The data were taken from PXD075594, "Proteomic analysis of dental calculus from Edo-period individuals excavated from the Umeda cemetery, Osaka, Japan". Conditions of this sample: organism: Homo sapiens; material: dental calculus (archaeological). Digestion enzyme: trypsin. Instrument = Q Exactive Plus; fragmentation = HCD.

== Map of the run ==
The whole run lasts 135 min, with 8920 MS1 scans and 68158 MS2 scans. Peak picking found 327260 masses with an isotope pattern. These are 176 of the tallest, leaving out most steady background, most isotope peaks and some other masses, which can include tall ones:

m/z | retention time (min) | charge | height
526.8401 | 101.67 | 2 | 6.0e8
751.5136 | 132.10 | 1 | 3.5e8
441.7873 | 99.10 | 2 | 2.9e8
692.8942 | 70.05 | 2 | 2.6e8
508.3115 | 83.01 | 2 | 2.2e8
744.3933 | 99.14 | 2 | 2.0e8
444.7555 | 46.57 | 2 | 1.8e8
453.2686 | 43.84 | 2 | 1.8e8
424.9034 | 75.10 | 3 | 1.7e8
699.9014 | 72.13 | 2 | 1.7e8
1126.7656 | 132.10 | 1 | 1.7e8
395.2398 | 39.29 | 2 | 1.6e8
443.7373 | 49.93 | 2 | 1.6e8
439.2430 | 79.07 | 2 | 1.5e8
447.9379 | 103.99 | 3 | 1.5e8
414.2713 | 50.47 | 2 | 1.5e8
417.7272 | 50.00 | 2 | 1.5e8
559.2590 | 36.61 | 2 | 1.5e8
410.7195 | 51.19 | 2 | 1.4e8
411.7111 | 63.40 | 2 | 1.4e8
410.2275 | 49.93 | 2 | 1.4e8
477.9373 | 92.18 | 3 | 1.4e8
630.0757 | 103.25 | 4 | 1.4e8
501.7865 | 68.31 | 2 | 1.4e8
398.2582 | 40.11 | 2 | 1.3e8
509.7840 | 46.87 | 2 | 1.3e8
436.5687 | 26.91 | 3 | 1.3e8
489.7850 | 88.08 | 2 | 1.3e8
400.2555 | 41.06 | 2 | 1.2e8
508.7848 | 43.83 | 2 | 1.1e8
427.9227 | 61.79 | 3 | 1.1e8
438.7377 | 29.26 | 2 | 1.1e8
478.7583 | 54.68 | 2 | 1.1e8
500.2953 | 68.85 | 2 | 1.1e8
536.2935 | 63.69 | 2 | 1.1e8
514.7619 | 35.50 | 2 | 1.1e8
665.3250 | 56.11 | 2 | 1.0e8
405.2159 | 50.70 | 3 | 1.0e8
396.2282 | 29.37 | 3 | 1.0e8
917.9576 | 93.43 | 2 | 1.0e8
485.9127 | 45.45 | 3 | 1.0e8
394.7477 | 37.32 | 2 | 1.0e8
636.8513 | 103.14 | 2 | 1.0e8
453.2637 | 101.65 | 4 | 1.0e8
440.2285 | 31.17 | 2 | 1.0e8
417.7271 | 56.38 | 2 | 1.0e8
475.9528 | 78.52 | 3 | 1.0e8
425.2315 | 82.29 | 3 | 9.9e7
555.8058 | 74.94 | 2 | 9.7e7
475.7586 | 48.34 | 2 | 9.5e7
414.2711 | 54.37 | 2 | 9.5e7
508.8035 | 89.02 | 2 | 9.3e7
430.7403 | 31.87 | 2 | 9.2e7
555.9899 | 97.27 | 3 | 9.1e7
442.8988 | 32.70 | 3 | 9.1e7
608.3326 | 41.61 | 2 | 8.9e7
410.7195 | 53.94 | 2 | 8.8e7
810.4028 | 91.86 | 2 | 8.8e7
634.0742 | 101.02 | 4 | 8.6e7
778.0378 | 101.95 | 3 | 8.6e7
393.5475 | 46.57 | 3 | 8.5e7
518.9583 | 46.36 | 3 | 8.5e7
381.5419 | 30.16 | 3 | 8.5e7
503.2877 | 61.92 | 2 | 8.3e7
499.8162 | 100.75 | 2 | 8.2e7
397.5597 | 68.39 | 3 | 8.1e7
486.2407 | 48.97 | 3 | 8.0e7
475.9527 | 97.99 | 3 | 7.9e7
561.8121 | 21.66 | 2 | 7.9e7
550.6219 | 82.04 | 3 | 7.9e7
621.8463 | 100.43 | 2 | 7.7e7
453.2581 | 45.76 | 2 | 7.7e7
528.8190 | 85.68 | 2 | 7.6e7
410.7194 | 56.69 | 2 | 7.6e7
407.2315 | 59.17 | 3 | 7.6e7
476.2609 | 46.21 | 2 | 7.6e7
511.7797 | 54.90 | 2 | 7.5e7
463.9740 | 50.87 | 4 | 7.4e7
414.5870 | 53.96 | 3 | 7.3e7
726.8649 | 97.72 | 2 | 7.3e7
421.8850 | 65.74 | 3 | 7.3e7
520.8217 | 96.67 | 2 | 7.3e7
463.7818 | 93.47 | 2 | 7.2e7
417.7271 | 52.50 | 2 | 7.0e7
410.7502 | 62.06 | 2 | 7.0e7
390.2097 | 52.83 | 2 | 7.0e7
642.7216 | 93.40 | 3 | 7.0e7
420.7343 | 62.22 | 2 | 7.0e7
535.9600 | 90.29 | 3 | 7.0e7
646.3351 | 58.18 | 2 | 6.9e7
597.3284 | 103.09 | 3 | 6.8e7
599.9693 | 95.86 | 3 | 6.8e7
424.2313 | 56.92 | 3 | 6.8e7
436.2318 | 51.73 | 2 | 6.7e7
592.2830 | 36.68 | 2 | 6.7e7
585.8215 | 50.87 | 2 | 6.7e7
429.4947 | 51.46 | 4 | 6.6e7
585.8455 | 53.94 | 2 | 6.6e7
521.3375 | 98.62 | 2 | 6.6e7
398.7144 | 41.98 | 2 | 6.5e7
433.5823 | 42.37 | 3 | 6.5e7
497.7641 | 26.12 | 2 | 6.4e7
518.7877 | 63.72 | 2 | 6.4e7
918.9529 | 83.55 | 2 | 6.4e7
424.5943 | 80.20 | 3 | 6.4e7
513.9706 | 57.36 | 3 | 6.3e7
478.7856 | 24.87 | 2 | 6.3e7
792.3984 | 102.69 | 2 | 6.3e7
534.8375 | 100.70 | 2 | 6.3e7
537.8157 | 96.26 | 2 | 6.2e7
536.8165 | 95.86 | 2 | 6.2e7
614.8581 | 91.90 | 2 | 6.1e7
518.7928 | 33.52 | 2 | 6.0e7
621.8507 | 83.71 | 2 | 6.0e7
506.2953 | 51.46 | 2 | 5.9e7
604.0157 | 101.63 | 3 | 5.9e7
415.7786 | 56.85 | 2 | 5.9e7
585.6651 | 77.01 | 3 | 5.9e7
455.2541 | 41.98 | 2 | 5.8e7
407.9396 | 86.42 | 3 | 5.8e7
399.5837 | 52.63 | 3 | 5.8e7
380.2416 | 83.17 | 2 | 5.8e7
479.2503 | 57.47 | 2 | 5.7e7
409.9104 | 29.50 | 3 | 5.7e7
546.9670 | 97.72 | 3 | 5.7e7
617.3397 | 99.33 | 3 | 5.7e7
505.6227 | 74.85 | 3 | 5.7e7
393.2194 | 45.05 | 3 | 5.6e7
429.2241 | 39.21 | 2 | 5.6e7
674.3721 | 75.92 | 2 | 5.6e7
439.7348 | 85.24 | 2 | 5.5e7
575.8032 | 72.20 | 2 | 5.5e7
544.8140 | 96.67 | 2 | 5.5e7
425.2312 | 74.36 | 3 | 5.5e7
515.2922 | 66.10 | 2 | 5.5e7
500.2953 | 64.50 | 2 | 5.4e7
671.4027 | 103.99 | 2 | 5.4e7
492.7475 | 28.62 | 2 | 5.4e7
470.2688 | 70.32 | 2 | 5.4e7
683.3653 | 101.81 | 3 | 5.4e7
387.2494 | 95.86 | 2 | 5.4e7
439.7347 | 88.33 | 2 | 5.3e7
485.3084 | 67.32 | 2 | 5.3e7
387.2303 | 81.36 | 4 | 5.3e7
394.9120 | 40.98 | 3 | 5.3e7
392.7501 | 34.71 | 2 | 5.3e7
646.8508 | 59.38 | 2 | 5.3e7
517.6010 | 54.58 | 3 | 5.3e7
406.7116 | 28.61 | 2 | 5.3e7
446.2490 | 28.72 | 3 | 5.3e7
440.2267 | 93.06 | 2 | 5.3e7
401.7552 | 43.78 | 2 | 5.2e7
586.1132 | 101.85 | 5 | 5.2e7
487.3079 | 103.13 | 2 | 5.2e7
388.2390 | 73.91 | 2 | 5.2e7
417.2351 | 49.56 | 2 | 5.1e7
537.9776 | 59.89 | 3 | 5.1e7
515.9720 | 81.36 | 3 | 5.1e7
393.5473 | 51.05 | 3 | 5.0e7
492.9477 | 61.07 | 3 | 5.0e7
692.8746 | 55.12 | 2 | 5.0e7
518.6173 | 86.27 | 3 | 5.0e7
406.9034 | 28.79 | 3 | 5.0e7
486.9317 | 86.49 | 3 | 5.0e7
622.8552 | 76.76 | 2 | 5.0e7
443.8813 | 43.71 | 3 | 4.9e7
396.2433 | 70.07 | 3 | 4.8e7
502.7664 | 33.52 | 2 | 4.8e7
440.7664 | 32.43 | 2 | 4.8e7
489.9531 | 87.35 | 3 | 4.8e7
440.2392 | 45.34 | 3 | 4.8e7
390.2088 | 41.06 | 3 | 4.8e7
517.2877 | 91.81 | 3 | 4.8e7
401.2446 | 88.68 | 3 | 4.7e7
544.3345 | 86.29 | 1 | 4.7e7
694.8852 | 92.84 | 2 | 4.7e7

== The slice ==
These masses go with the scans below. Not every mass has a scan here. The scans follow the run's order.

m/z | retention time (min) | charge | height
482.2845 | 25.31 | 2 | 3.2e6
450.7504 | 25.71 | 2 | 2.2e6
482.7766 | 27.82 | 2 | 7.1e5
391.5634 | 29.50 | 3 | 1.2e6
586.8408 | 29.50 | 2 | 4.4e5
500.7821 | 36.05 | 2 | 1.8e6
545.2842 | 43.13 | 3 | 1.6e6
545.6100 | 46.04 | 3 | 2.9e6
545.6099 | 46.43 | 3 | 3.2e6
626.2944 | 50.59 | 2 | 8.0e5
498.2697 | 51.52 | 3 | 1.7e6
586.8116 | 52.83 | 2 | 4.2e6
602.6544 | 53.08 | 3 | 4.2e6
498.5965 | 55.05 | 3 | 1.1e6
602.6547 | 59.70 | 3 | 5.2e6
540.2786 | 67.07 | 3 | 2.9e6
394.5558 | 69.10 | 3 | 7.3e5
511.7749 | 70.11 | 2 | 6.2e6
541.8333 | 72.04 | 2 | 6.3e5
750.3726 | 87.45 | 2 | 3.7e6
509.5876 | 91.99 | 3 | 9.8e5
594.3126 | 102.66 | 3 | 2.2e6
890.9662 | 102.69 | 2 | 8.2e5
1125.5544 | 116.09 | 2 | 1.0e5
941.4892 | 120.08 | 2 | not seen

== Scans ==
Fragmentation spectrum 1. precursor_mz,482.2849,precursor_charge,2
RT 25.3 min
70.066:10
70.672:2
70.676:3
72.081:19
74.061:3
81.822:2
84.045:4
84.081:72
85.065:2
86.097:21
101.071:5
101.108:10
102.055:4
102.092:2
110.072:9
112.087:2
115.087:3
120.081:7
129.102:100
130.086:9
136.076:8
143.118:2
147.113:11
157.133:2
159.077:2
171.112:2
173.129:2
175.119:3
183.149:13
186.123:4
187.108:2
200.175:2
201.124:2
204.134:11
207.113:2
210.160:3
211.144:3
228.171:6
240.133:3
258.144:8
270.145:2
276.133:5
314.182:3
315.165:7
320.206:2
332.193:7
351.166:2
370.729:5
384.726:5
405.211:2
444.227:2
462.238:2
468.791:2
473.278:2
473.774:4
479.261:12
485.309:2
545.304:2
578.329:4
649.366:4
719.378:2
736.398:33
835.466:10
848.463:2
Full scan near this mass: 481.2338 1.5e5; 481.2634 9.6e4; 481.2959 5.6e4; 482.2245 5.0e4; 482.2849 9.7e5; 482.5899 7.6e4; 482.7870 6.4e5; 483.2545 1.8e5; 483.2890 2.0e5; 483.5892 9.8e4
Peptide matches:
- KVSAVFQGK [almost certain]
Fragment assignments: [(129.102, "y1-H2O+"), (84.081, "imm K-NH3"), (736.398, "y7+"), (72.081, "imm V"), (479.261, "y4+"), (147.113, "y1+"), (204.134, "y2+"), (835.466, "y8+"), (101.108, "a1+"), (130.086, "y1-NH3+"), (258.144, "int. VSA"), (332.193, "y3+"), (120.081, "imm F"), (315.165, "y3-NH3+"), (228.171, "b2+"), (101.071, "imm Q"), (578.329, "y5+"), (84.045, "imm Q-NH3"), (473.774, "precursor-NH3++"), (186.123, "y2-H2O+"), (649.366, "y6+"), (210.160, "b2-H2O+"), (211.144, "b2-NH3+"), (314.182, "y3-H2O+"), (240.133, "y4++"), (200.175, "a2+"), (405.211, "int. SAVF"), (719.378, "y7-NH3+"), (187.108, "y2-NH3+"), (485.309, "b5+"), (462.238, "y4-NH3+"), (473.278, "precursor-H2O++")]

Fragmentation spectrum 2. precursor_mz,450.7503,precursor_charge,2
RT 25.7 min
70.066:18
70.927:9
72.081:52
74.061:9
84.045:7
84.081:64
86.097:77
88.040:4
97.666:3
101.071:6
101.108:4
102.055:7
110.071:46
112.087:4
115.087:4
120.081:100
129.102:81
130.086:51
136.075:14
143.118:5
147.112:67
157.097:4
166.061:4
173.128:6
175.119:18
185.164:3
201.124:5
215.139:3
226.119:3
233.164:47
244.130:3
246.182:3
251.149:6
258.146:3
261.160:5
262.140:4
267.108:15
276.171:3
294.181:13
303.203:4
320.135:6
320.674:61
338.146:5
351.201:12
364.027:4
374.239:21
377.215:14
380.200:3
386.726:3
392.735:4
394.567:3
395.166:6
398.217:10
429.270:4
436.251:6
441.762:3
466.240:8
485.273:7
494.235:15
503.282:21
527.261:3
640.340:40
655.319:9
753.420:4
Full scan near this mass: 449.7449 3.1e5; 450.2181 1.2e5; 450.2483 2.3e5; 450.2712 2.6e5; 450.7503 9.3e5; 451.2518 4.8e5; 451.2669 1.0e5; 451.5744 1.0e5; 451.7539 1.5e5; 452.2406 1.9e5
Peptide matches:
- FLHEAGVK [almost certain]
Fragment assignments: [(120.081, "imm F"), (129.102, "y1-H2O+"), (86.097, "imm L/I"), (147.112, "y1+"), (84.081, "imm K-NH3"), (320.674, "y6++"), (72.081, "imm V"), (130.086, "y1-NH3+"), (233.164, "a2+"), (110.071, "imm H"), (640.340, "y6+"), (503.282, "y5+"), (374.239, "y4+"), (267.108, "int. HE"), (377.215, "y7++"), (398.217, "b3+"), (655.319, "b6+"), (102.055, "imm E"), (84.045, "imm E-H2O"), (485.273, "y5-H2O+"), (320.135, "int. HEA-H2O"), (395.166, "int. HEAG"), (251.149, "int. LH"), (338.146, "int. HEA"), (261.160, "b2+"), (101.108, "imm K"), (157.097, "int. GV"), (303.203, "y3+"), (753.420, "y7+"), (246.182, "y2+"), (527.261, "b4+")]

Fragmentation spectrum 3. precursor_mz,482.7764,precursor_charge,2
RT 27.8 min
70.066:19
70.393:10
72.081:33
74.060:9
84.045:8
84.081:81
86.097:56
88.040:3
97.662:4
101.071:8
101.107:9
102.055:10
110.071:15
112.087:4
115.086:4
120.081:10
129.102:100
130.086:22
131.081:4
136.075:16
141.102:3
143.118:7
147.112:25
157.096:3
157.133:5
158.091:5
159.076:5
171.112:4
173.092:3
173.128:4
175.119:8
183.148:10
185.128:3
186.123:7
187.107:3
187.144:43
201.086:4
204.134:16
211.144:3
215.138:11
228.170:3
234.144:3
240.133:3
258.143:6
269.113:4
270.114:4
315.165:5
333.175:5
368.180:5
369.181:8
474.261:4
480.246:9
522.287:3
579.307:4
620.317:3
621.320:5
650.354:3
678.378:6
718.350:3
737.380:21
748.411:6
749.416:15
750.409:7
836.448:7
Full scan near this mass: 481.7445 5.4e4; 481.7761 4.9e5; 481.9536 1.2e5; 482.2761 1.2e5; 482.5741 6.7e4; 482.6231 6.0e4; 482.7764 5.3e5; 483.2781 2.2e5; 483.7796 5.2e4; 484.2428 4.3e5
Against scan 1, this peptide measures about 0.98 Da heavier. Recurring here: scan 1's b2+, y1+ and y2+. Shifted by that mass: scan 1's y3+ to 333.175, y4+ to 480.246, y5+ to 579.307, y6+ to 650.354, y7+ to 737.380.
Peptide matches:
- KVSAVFQ[Deamidated]GK [almost certain]
Fragment assignments: [(129.102, "y1-H2O+"), (84.081, "imm K-NH3"), (72.081, "imm V"), (147.112, "y1+"), (130.086, "y1-NH3+"), (737.380, "y7+"), (204.134, "y2+"), (120.081, "imm F"), (101.107, "a1+"), (480.246, "y4+"), (836.448, "y8+"), (186.123, "y2-H2O+"), (258.143, "int. VSA"), (333.175, "y3+"), (315.165, "y3-H2O+"), (579.307, "y5+"), (474.261, "precursor-NH3++"), (228.170, "b2+"), (187.107, "y2-NH3+"), (240.133, "int. VSA-H2O"), (650.354, "y6+"), (211.144, "b2-NH3+")]

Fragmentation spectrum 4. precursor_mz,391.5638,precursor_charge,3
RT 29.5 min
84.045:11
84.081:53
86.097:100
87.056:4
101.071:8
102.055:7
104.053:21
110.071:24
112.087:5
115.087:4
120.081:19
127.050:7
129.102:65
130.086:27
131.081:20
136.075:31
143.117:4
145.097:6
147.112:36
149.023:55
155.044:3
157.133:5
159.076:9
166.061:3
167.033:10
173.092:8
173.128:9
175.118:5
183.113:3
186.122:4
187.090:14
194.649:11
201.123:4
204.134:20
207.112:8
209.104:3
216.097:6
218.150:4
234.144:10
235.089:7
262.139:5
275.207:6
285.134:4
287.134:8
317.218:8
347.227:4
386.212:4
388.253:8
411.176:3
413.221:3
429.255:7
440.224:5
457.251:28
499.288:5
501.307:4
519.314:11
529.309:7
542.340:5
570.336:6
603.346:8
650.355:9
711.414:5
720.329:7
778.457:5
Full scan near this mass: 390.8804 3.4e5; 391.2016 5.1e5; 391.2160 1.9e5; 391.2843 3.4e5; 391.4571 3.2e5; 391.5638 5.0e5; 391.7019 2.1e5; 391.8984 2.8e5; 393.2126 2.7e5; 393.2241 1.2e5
Peptide matches:
- QRTAISQAIGK [almost certain]
Fragment assignments: [(86.097, "imm L/I"), (129.102, "y1-H2O+"), (84.081, "imm K-NH3"), (147.112, "y1+"), (457.251, "b4+"), (130.086, "y1-NH3+"), (204.134, "y2+"), (84.045, "imm Q-NH3"), (287.134, "int. SQA"), (388.253, "y4+"), (101.071, "a1+"), (317.218, "y3+"), (603.346, "y6+"), (429.255, "a4+"), (570.336, "b5+"), (542.340, "a5+"), (440.224, "b4-NH3+"), (112.087, "imm R-NH3"), (499.288, "y5-NH3+"), (386.212, "b3+"), (186.122, "y2-H2O+")]

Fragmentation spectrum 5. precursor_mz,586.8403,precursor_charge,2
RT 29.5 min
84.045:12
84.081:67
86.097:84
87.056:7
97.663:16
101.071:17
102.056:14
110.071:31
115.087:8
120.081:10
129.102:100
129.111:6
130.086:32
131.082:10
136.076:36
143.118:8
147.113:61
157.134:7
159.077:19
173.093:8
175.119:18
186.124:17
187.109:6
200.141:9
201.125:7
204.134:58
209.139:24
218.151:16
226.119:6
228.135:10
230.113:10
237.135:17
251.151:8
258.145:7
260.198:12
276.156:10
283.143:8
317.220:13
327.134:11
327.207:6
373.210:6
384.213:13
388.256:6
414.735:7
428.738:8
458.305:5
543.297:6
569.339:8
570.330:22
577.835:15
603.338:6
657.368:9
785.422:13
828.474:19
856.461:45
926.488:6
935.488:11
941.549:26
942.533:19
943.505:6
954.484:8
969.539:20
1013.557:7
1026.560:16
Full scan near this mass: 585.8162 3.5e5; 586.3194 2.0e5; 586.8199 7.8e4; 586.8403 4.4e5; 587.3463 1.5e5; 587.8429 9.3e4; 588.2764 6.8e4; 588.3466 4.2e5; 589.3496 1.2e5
Same neutral mass as scan 4, at another charge and at about the same time. Recurring here: that scan's b5+, y1+, y2+, y3+, y4+ and y6+.
Peptide matches:
- QRTAISQAIGK [almost certain]
Fragment assignments: [(129.102, "y1-H2O+"), (86.097, "imm L/I"), (84.081, "imm K-NH3"), (147.113, "y1+"), (204.134, "y2+"), (856.461, "b8+"), (130.086, "y1-NH3+"), (941.549, "a9+"), (570.330, "b5+"), (969.539, "b9+"), (101.071, "a1+"), (186.124, "y2-H2O+"), (1026.560, "b10+"), (577.835, "precursor-H2O++"), (384.213, "b7-H2O++"), (317.220, "y3+"), (785.422, "b7+"), (84.045, "imm Q-NH3"), (657.368, "b6+"), (428.738, "b8++"), (373.210, "int. TAIS"), (388.256, "y4+"), (603.338, "y6+"), (187.109, "y2-NH3+")]

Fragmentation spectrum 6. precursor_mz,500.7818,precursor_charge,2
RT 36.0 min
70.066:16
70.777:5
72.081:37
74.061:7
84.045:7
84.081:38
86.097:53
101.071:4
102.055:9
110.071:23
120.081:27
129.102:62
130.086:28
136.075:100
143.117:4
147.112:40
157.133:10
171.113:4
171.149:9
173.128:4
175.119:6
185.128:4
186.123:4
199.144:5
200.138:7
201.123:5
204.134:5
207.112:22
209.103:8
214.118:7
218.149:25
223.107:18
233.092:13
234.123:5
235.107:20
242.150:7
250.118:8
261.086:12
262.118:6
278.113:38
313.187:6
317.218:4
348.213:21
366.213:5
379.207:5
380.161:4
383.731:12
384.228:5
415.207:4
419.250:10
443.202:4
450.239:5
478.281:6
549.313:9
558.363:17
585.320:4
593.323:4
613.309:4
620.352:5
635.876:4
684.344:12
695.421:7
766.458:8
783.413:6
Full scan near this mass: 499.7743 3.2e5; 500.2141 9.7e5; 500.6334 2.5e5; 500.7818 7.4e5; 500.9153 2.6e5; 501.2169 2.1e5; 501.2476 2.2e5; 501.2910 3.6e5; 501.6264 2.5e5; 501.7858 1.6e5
Peptide matches:
- YAAHGLAVAK [almost certain]
Fragment assignments: [(136.075, "imm Y"), (129.102, "y1-H2O+"), (86.097, "imm L/I"), (147.112, "y1+"), (84.081, "imm K-NH3"), (72.081, "imm V"), (130.086, "y1-NH3+"), (218.149, "y2+"), (110.071, "imm H"), (207.112, "a2+"), (348.213, "y7++"), (235.107, "b2+"), (558.363, "y6+"), (684.344, "b7+"), (383.731, "y8++"), (419.250, "y9++"), (157.133, "int. LA-CO"), (209.103, "int. AH"), (766.458, "y8+"), (200.138, "y2-H2O+"), (695.421, "y7+"), (242.150, "int. GLA"), (783.413, "b8+"), (379.207, "int. AHGL"), (201.123, "y2-NH3+"), (415.207, "a4+"), (613.309, "b6+"), (443.202, "b4+"), (143.117, "int. GL-CO"), (317.218, "y3+"), (185.128, "int. LA"), (171.113, "int. GL")]

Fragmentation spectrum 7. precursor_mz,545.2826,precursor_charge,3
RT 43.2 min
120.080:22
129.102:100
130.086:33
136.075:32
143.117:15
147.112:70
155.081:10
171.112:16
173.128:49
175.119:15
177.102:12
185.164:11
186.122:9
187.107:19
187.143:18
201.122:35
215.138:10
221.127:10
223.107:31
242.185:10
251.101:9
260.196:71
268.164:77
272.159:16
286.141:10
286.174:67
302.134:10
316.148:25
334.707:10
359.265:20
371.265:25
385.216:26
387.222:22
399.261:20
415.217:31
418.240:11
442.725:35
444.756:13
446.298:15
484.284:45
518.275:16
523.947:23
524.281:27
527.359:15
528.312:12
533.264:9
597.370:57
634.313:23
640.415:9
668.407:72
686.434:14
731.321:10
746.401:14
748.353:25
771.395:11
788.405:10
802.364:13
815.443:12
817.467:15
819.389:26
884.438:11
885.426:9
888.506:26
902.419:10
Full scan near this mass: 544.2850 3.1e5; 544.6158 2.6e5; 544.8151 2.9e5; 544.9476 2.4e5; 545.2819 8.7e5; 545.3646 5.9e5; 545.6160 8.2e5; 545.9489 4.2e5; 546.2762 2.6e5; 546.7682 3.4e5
Peptide matches:
- RLDVLAM[Oxidation]ANTDRDK [almost certain]
Fragment assignments: [(129.102, "y1-H2O+"), (668.407, "b6+"), (147.112, "y1+"), (597.370, "b5+"), (484.284, "b4+"), (130.086, "y1-NH3+"), (524.281, "precursor-CH4SO+++ isotope"), (819.389, "y7+"), (385.216, "b3+"), (748.353, "y6+"), (634.313, "y5+"), (523.947, "precursor-CH4SO+++"), (802.364, "y7-NH3+"), (815.443, "b7+"), (418.240, "y3+"), (334.707, "b6++"), (731.321, "y6-NH3+"), (640.415, "a6+"), (533.264, "y4+")]

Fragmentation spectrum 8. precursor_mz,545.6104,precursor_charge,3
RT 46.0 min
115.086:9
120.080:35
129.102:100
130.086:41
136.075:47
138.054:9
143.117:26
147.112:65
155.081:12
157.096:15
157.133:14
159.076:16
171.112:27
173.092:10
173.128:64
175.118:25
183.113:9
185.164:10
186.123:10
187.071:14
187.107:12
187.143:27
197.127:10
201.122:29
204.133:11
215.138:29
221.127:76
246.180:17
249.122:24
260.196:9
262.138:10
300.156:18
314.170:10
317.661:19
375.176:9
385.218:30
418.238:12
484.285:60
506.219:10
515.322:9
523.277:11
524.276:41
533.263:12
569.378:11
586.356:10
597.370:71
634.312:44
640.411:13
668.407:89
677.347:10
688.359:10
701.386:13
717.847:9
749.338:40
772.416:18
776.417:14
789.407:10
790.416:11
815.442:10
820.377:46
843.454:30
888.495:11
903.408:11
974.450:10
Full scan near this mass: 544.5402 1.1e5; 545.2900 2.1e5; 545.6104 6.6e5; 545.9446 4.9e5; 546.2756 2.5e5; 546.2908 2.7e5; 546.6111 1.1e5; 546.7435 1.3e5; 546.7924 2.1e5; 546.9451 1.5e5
Against scan 7, the neutral mass is about 0.98 Da heavier. Shared peaks include scan 7's b4+, b5+, b6+, b7+, y1+, y3+, y4+ and y5+. Moved by the same mass: that scan's y6+ to 749.338, y7+ to 820.377.
Peptide matches:
- RLDVLAM[Oxidation]AN[Deamidated]TDRDK [almost certain]
Fragment assignments: [(129.102, "y1-H2O+"), (668.407, "b6+"), (597.370, "b5+"), (147.112, "y1+"), (484.285, "b4+"), (820.377, "y7+"), (634.312, "y5+"), (524.276, "precursor-CH4SO+++"), (130.086, "y1-NH3+"), (749.338, "y6+"), (385.218, "b3+"), (317.661, "y5++"), (640.411, "a6+"), (533.263, "y4+"), (418.238, "y3+"), (903.408, "y8-CH4SO+"), (569.378, "a5+"), (974.450, "y9-CH4SO+"), (815.442, "b7+"), (262.138, "y2+"), (375.176, "y6++")]

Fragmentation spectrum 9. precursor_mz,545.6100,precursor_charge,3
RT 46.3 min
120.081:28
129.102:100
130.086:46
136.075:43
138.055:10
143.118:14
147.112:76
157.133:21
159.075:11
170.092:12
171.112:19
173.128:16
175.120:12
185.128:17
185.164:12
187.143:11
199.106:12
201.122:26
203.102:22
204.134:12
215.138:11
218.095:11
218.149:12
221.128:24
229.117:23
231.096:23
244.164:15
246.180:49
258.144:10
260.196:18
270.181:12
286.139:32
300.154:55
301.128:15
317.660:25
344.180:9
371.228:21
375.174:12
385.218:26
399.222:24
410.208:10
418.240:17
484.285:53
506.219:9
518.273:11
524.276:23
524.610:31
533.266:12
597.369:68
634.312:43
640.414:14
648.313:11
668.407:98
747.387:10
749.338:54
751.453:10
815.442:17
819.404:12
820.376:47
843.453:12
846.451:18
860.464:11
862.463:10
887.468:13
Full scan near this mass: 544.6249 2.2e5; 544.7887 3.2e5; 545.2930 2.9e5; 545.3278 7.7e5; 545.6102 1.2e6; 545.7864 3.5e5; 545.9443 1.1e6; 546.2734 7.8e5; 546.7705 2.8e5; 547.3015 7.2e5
Same precursor as scan 8 and at about the same time. The peaks in common include scan 8's y1+, y3+, y4+, y5+, y5++, y6+, y6++ and y7+.
Peptide matches:
- RLDVLAM[Oxidation]AN[Deamidated]TDRDK [almost certain]
Fragment assignments: [(129.102, "y1-H2O+"), (668.407, "b6+"), (147.112, "y1+"), (597.369, "b5+"), (749.338, "y6+"), (484.285, "b4+"), (820.376, "y7+"), (130.086, "y1-NH3+"), (634.312, "y5+"), (524.610, "precursor-CH4SO+++ isotope"), (385.218, "b3+"), (317.660, "y5++"), (399.222, "b7-H2O++"), (524.276, "precursor-CH4SO+++"), (418.240, "y3+"), (815.442, "b7+"), (640.414, "a6+"), (375.174, "y6++"), (533.266, "y4+")]

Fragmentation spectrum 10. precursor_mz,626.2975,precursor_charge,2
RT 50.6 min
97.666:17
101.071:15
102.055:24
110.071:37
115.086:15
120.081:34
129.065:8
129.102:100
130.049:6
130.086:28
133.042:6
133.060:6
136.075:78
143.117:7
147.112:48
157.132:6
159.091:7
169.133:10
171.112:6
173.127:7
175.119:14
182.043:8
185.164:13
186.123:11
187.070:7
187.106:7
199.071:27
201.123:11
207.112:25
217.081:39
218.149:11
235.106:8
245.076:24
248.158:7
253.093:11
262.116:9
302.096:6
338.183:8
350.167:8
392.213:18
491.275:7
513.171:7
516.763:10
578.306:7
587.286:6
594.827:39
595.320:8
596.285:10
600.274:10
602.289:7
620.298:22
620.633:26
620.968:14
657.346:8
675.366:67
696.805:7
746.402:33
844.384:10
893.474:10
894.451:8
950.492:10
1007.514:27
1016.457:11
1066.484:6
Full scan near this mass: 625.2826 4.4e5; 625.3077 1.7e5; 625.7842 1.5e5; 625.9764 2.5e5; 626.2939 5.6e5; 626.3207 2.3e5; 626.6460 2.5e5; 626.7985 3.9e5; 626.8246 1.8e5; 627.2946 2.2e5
Peptide matches:
- DEGGFAPSVGSTK [almost certain]
Fragment assignments: [(129.102, "y1-H2O+"), (675.366, "y7+"), (147.112, "y1+"), (217.081, "a2+"), (120.081, "imm F"), (746.402, "y8+"), (130.086, "y1-NH3+"), (1007.514, "y11+"), (245.076, "b2+"), (102.055, "imm E"), (392.213, "y4+"), (893.474, "y9+"), (950.492, "y10+"), (262.116, "int. GGF"), (338.183, "y7++"), (248.158, "y2+"), (302.096, "b3+")]

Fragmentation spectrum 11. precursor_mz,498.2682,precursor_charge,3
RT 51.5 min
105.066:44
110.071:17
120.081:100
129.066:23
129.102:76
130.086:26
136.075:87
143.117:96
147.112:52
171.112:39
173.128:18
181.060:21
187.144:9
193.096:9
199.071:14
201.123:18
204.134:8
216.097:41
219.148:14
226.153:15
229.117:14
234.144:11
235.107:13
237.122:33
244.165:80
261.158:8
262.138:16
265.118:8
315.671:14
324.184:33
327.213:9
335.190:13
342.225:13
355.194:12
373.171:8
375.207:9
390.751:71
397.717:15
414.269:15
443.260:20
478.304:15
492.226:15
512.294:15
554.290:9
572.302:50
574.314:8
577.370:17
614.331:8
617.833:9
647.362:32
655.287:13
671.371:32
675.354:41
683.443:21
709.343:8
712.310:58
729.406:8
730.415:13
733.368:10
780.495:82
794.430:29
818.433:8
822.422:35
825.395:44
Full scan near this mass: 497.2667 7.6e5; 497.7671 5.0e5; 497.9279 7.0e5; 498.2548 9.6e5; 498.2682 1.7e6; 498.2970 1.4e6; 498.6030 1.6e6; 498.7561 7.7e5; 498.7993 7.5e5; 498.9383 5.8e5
Peptide matches:
- GLRQGYFVEAQPK [almost certain]
Fragment assignments: [(120.081, "imm F"), (143.117, "a2+"), (136.075, "imm Y"), (244.165, "y2+"), (129.102, "y1-H2O+"), (147.112, "y1+"), (572.302, "y5+"), (675.354, "b6+"), (171.112, "b2+"), (822.422, "b7+"), (671.371, "y6+"), (647.362, "a6+"), (794.430, "a7+"), (130.086, "y1-NH3+"), (443.260, "y4+"), (201.123, "int. VE-CO"), (226.153, "y2-H2O+"), (512.294, "b5+"), (229.117, "int. VE"), (355.194, "y3-NH3+"), (327.213, "b3+"), (554.290, "y5-H2O+"), (818.433, "y7+")]

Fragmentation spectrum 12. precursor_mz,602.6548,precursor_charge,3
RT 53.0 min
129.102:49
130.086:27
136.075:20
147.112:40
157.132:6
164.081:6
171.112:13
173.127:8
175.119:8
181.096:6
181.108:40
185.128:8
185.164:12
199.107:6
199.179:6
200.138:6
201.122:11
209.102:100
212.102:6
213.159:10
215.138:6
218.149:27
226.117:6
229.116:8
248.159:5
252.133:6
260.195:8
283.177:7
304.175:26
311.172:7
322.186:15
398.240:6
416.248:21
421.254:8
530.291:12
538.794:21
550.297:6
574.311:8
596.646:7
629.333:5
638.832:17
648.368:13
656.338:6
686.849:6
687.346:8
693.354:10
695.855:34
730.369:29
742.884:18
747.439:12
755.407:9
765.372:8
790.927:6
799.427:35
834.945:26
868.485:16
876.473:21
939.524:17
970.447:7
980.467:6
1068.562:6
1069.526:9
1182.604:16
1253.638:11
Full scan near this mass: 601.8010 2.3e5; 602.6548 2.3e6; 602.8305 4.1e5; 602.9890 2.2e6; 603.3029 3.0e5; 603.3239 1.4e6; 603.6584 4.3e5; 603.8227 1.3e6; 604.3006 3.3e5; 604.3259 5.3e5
Peptide matches:
- HALVEALRADAENPTAK [almost certain]
Fragment assignments: [(209.102, "b2+"), (129.102, "y1-H2O+"), (147.112, "y1+"), (181.108, "a2+"), (799.427, "y15++"), (695.855, "b13++"), (730.369, "y7+"), (218.149, "y2+"), (130.086, "y1-NH3+"), (304.175, "b3-H2O+"), (834.945, "y16++"), (416.248, "y4+"), (538.794, "b10++"), (742.884, "y14++"), (638.832, "b12++"), (322.186, "b3+"), (171.112, "int. PT-CO"), (185.164, "int. LV-CO"), (530.291, "y5+"), (201.122, "y2-NH3+"), (213.159, "int. LV"), (693.354, "y13++"), (421.254, "b4+"), (687.346, "b13-NH3++"), (185.128, "int. AL"), (229.116, "int. VE"), (574.311, "b11++"), (596.646, "precursor-H2O+++"), (311.172, "b6++"), (212.102, "int. NP"), (157.132, "int. AL-CO"), (199.107, "int. PT"), (686.849, "b13-H2O++"), (398.240, "y4-H2O+"), (200.138, "y2-H2O+"), (550.297, "b5+"), (181.096, "int. PT-H2O")]

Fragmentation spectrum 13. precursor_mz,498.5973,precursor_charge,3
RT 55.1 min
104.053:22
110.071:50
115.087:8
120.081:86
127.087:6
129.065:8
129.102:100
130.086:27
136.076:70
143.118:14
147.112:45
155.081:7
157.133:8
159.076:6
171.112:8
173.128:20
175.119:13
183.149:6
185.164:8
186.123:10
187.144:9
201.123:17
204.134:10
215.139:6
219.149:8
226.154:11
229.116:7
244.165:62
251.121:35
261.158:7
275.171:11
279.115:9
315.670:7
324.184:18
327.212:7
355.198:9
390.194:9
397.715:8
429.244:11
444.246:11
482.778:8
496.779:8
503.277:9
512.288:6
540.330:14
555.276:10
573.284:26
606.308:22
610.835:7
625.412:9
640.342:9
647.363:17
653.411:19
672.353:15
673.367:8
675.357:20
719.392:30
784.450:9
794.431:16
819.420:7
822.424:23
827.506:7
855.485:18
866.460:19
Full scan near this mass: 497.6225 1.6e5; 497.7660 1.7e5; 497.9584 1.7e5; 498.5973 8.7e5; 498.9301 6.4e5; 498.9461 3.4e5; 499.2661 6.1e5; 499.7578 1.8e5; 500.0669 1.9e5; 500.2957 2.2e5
Relative to scan 11, the neutral mass is about 0.99 Da heavier. Recurring here: scan 11's b2+, b3+, b5+, b6+, b7+, y1+ and y2+. Shifted by that mass: that scan's y4+ to 444.246, y5+ to 573.284, y6+ to 672.353, y7+ to 819.420.
Peptide matches:
- GLRQGYFVEAQ[Deamidated]PK [almost certain]
Fragment assignments: [(129.102, "y1-H2O+"), (120.081, "imm F"), (136.076, "imm Y"), (244.165, "y2+"), (147.112, "y1+"), (130.086, "y1-NH3+"), (573.284, "y5+"), (822.424, "b7+"), (675.357, "b6+"), (647.363, "a6+"), (794.431, "a7+"), (672.353, "y6+"), (143.118, "a2+"), (444.246, "y4+"), (226.154, "y2-H2O+"), (555.276, "y5-H2O+"), (355.198, "y3-H2O+"), (171.112, "b2+"), (327.212, "b3+"), (819.420, "y7+"), (512.288, "b5+")]

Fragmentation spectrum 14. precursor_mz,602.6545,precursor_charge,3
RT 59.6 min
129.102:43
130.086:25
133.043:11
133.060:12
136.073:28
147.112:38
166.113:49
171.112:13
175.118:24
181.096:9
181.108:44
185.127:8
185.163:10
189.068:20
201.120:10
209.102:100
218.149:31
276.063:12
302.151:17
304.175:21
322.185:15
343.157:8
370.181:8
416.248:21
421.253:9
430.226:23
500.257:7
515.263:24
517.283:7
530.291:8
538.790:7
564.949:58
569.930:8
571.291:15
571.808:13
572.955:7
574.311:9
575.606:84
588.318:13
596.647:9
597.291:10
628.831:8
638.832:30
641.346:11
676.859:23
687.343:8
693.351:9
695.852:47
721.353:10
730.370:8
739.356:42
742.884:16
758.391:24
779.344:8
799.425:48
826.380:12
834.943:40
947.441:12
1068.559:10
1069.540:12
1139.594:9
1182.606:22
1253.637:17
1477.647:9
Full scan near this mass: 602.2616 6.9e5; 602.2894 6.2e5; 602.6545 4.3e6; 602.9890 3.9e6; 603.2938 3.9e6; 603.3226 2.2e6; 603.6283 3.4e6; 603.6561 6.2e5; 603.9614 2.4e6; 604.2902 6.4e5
The same precursor as scan 12, but 7 min later. Shared peaks include that scan's y2+, y4+, y5+, y7+, y13++, y14++, y15++ and y16++.
Peptide matches:
- HALVEALRADAENPTAK [almost certain]
Fragment assignments: [(209.102, "b2+"), (799.425, "y15++"), (695.852, "b13++"), (181.108, "a2+"), (129.102, "y1-H2O+"), (834.943, "y16++"), (147.112, "y1+"), (218.149, "y2+"), (638.832, "b12++"), (130.086, "y1-NH3+"), (304.175, "b3-H2O+"), (416.248, "y4+"), (742.884, "y14++"), (322.185, "b3+"), (201.120, "y2-NH3+"), (574.311, "b11++"), (421.253, "b4+"), (693.351, "y13++"), (596.647, "precursor-H2O+++"), (687.343, "b13-NH3++"), (730.370, "y7+"), (628.831, "y12++"), (185.127, "int. AL"), (530.291, "y5+"), (538.790, "b10++")]

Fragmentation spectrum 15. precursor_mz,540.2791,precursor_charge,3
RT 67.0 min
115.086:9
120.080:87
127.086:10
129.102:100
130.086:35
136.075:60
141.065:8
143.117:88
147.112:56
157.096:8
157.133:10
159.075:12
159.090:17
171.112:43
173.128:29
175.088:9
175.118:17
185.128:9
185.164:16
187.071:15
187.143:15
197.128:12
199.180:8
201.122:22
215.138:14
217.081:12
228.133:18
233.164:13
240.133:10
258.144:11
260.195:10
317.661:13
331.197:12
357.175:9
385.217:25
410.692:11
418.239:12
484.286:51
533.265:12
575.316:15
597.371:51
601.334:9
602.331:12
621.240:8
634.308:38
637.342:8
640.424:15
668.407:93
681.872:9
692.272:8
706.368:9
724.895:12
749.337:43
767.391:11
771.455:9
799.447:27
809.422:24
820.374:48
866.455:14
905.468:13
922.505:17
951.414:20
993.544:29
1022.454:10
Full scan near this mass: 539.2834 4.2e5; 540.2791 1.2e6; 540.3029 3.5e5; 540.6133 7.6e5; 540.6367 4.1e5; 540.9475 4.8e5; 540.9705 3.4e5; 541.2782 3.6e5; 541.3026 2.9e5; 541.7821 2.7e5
Relative to scan 9, this peptide measures about 15.99 Da lighter. The peaks in common include that scan's b6+, y1+, y3+, y4+, y5+, y5++, y6+ and y7+. Moved by the same mass: that scan's b7+ to 799.447.
Peptide matches:
- RLDVLAMAN[Deamidated]TDRDK [almost certain]
Fragment assignments: [(129.102, "y1-H2O+"), (668.407, "b6+"), (147.112, "y1+"), (484.286, "b4+"), (597.371, "b5+"), (820.374, "y7+"), (749.337, "y6+"), (634.308, "y5+"), (130.086, "y1-NH3+"), (799.447, "b7+"), (385.217, "b3+"), (951.414, "y8+"), (317.661, "y5++"), (418.239, "y3+"), (533.265, "y4+"), (410.692, "y7++"), (1022.454, "y9+"), (127.086, "b2-NH3++"), (771.455, "a7+")]

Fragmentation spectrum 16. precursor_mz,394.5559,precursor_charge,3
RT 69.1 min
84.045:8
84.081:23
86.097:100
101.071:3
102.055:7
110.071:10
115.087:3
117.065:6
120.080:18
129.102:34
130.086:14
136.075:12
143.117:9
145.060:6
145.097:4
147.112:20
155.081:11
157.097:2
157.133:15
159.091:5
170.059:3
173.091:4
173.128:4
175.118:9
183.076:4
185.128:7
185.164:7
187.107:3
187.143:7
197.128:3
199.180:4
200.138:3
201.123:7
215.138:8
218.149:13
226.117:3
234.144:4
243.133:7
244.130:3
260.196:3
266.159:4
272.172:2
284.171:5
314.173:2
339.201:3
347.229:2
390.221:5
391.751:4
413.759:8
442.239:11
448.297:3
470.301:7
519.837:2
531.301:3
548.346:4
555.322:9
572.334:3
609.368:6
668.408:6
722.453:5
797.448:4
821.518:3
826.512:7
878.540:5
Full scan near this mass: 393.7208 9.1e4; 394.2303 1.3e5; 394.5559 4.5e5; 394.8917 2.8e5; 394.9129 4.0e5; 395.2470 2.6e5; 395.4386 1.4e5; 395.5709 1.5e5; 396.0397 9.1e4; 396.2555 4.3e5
Peptide matches:
- EAALELLSAHK [almost certain]
Fragment assignments: [(86.097, "imm L/I"), (129.102, "y1-H2O+"), (84.081, "imm K-NH3"), (147.112, "y1+"), (130.086, "y1-NH3+"), (442.239, "y4+"), (110.071, "imm H"), (555.322, "y5+"), (84.045, "imm E-H2O"), (102.055, "a1+"), (668.408, "y6+"), (284.171, "y2+"), (390.221, "y7-H2O++"), (183.076, "b2-H2O+"), (173.091, "a2+"), (797.448, "y7+"), (266.159, "y2-H2O+"), (244.130, "a3+")]

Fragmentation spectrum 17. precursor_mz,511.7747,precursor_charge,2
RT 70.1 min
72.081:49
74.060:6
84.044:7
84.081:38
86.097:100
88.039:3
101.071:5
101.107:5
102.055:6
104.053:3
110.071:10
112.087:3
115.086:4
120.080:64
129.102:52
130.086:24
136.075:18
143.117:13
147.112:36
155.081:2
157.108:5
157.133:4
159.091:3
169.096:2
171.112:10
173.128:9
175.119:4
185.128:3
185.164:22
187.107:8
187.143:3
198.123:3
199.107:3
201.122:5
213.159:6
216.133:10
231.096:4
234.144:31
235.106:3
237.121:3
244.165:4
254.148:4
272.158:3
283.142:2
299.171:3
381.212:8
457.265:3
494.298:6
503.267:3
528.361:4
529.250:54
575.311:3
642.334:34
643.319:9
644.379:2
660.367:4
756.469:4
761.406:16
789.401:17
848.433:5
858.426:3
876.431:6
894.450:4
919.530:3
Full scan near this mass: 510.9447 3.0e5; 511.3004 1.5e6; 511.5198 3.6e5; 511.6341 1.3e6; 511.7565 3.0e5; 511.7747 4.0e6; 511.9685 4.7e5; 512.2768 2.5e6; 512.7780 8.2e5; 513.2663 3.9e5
Peptide matches:
- RWADIFSK [highly likely]
Fragment assignments: [(86.097, "imm L/I"), (120.080, "imm F"), (529.250, "b4+"), (129.102, "y1-H2O+"), (84.081, "imm K-NH3"), (147.112, "y1+"), (642.334, "b5+"), (234.144, "y2+"), (130.086, "y1-NH3+"), (789.401, "b6+"), (761.406, "a6+"), (216.133, "y2-H2O+"), (381.212, "y3+"), (876.431, "b7+"), (494.298, "y4+"), (848.433, "y7-H2O+"), (101.107, "imm K"), (112.087, "imm R-NH3"), (235.106, "int. FS"), (858.426, "b7-H2O+"), (88.039, "imm D"), (159.091, "imm W")]

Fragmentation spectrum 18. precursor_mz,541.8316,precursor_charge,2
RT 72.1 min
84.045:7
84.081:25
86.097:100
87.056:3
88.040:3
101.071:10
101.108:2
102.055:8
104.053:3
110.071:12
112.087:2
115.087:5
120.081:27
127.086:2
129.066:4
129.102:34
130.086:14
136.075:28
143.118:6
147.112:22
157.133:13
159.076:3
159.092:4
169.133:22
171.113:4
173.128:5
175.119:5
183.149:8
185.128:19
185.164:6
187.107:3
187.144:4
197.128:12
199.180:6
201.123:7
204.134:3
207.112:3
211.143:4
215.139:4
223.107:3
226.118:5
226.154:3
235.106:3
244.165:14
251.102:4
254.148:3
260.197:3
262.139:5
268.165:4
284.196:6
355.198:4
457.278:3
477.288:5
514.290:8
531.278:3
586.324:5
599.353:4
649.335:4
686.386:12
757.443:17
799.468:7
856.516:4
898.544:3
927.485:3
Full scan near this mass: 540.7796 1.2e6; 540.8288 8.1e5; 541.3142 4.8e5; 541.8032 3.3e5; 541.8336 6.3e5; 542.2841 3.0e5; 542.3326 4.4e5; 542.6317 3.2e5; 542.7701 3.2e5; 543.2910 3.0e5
Peptide matches:
- IAVLSGPNLAK [more likely than not]
Fragment assignments: [(86.097, "imm L/I"), (129.102, "y1-H2O+"), (84.081, "imm K-NH3"), (147.112, "y1+"), (185.128, "b2+"), (130.086, "y1-NH3+"), (157.133, "a2+"), (686.386, "y7+"), (201.123, "y2-NH3+"), (799.468, "y8+"), (284.196, "b3+"), (599.353, "y6+"), (355.198, "int. LSGP"), (898.544, "y9+"), (87.056, "imm N"), (101.108, "imm K")]

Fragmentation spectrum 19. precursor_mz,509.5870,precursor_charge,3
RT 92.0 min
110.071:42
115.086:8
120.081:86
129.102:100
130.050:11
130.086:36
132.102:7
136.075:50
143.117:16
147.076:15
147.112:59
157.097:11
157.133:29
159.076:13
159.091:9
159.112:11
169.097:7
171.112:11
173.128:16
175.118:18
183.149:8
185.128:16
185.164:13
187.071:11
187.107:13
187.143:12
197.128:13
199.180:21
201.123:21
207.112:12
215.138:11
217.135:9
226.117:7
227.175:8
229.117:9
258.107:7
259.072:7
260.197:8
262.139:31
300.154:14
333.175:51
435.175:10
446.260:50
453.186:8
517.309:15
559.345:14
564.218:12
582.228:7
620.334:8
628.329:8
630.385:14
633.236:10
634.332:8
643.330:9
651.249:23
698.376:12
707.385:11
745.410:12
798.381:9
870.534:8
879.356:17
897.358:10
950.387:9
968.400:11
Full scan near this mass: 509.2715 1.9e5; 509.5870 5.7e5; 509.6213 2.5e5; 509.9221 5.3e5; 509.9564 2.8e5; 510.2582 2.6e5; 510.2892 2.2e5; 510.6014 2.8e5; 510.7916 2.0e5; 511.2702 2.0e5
Peptide matches:
- EWHESLDALIADK [almost certain]
Fragment assignments: [(129.102, "y1-H2O+"), (147.112, "y1+"), (333.175, "y3+"), (446.260, "y4+"), (110.071, "imm H"), (130.086, "y1-NH3+"), (262.139, "y2+"), (651.249, "b5-H2O+"), (879.356, "b7-H2O+"), (630.385, "y6+"), (559.345, "y5+"), (300.154, "int. LDA"), (745.410, "y7+"), (564.218, "b4-H2O+"), (968.400, "b8+"), (435.175, "b3-H2O+"), (159.091, "imm W"), (453.186, "b3+"), (582.228, "b4+")]

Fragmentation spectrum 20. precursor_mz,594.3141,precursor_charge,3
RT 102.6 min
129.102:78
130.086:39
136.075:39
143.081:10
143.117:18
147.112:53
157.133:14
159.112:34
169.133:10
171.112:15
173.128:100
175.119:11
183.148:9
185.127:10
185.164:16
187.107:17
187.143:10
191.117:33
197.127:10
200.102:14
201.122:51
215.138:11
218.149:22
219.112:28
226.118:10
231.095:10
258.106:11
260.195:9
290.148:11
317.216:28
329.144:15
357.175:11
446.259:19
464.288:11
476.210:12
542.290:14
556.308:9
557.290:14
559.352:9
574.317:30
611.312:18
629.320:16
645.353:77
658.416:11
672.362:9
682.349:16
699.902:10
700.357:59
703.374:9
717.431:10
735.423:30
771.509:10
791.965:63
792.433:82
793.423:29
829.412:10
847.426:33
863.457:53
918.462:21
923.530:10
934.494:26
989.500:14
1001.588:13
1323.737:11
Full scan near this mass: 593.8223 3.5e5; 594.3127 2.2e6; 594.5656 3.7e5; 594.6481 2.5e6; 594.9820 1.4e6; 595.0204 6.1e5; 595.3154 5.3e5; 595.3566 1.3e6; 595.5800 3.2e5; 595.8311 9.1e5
Peptide matches:
- DKVAGASAFAAFAQEVAK [almost certain]
Fragment assignments: [(129.102, "y1-H2O+"), (645.353, "y6+"), (700.357, "b8+"), (147.112, "y1+"), (863.457, "y8+"), (201.122, "y2-NH3+"), (130.086, "y1-NH3+"), (159.112, "y3++"), (847.426, "b9+"), (191.117, "int. AF-CO"), (574.317, "y5+"), (317.216, "y3+"), (219.112, "int. AF"), (934.494, "y9+"), (218.149, "y2+"), (918.462, "b10+"), (446.259, "y4+"), (611.312, "b7-H2O+"), (143.117, "int. VA-CO"), (682.349, "b8-H2O+"), (629.320, "b7+"), (329.144, "int. AQE"), (171.112, "int. VA"), (557.290, "y5-NH3+"), (989.500, "b11+"), (542.290, "b6+"), (200.102, "int. AQ"), (476.210, "int. FAQE"), (258.106, "int. QE"), (290.148, "int. AFA"), (357.175, "int. QEV"), (829.412, "b9-H2O+"), (226.118, "b2-H2O+"), (143.081, "int. AA"), (556.308, "y5-H2O+"), (672.362, "a8+")]

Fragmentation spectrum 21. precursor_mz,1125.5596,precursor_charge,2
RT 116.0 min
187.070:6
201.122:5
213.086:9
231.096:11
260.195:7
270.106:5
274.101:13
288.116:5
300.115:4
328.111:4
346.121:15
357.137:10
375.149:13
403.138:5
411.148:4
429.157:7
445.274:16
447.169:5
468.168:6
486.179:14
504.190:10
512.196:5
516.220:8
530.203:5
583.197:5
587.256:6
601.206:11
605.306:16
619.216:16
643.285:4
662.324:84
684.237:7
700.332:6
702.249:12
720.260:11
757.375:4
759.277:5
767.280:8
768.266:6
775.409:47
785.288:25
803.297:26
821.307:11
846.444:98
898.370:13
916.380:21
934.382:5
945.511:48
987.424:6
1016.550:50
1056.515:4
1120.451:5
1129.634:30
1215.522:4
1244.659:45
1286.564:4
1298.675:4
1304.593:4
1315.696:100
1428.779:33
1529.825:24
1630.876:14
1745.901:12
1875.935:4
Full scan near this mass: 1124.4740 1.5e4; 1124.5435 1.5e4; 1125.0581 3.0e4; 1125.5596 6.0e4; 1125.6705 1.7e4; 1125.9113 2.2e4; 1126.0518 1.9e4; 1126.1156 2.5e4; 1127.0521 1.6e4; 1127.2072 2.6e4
Peptide matches:
- SGETEDTTIADLAVALGC[Carbamidomethyl]GQIK via the M+1 peak [almost certain]
Fragment assignments: [(1315.696, "y13+"), (846.444, "y8+"), (662.324, "y6+"), (1016.550, "y10+"), (945.511, "y9+"), (775.409, "y7+"), (1244.659, "y12+"), (1428.779, "y14+"), (1129.634, "y11+"), (803.297, "b8-H2O+"), (1529.825, "y15+"), (916.380, "b9-H2O+"), (445.274, "y4+"), (605.306, "y5+"), (619.216, "b6+"), (346.121, "int. TED"), (486.179, "b5-H2O+"), (1630.876, "y16+"), (274.101, "b3+"), (375.149, "b4+"), (1745.901, "y17+"), (702.249, "b7-H2O+"), (231.096, "int. ET"), (601.206, "b6-H2O+"), (720.260, "b7+"), (821.307, "b8+"), (357.137, "b4-H2O+"), (504.190, "b5+"), (213.086, "int. ET-H2O"), (260.195, "y2+"), (987.424, "b10-H2O+"), (187.070, "int. GE"), (288.116, "int. GET"), (447.169, "int. TEDT"), (403.138, "int. GC[Carbamidomethyl]GQ"), (1120.451, "b11+"), (270.106, "int. GET-H2O"), (1215.522, "b12-H2O+"), (328.111, "int. TED-H2O"), (1286.564, "b13-H2O+"), (1298.675, "y13-NH3+")]

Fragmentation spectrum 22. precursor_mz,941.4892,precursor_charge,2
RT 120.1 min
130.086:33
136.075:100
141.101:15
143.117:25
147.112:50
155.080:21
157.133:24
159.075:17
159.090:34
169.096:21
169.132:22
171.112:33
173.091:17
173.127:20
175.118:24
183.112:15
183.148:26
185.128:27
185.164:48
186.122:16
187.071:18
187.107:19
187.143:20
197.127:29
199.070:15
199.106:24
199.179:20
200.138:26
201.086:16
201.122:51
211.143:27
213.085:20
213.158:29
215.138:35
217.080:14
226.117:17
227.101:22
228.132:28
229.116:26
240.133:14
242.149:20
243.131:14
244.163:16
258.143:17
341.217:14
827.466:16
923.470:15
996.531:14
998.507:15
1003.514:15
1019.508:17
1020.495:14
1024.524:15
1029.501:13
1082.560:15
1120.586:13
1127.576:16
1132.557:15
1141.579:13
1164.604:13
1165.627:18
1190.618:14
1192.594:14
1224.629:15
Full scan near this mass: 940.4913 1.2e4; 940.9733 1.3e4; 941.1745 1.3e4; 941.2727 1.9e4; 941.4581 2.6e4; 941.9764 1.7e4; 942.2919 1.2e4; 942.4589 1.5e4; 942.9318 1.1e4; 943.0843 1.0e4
Peptide matches: no peptide assigned

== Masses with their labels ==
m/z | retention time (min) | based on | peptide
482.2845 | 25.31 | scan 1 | KVSAVFQGK
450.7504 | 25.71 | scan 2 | FLHEAGVK
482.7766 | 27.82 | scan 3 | KVSAVFQ[Deamidated]GK
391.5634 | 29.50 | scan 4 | QRTAISQAIGK
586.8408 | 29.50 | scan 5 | QRTAISQAIGK
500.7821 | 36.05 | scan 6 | YAAHGLAVAK
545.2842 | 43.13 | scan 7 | RLDVLAM[Oxidation]ANTDRDK
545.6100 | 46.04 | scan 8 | RLDVLAM[Oxidation]AN[Deamidated]TDRDK
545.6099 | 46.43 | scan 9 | RLDVLAM[Oxidation]AN[Deamidated]TDRDK
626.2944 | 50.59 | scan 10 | DEGGFAPSVGSTK
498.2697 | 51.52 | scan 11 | GLRQGYFVEAQPK
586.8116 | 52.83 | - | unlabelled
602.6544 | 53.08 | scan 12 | HALVEALRADAENPTAK
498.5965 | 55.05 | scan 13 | GLRQGYFVEAQ[Deamidated]PK
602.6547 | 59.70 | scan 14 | HALVEALRADAENPTAK
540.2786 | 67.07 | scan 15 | RLDVLAMAN[Deamidated]TDRDK
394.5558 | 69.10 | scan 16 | EAALELLSAHK
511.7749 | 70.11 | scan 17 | RWADIFSK
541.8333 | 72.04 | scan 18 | IAVLSGPNLAK (uncertain)
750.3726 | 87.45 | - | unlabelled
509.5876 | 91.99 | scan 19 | EWHESLDALIADK
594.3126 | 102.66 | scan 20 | DKVAGASAFAAFAQEVAK
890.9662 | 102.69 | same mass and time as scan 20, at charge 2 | DKVAGASAFAAFAQEVAK
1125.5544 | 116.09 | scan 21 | SGETEDTTIADLAVALGC[Carbamidomethyl]GQIK via the M+1 peak
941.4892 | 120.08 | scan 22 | unlabelled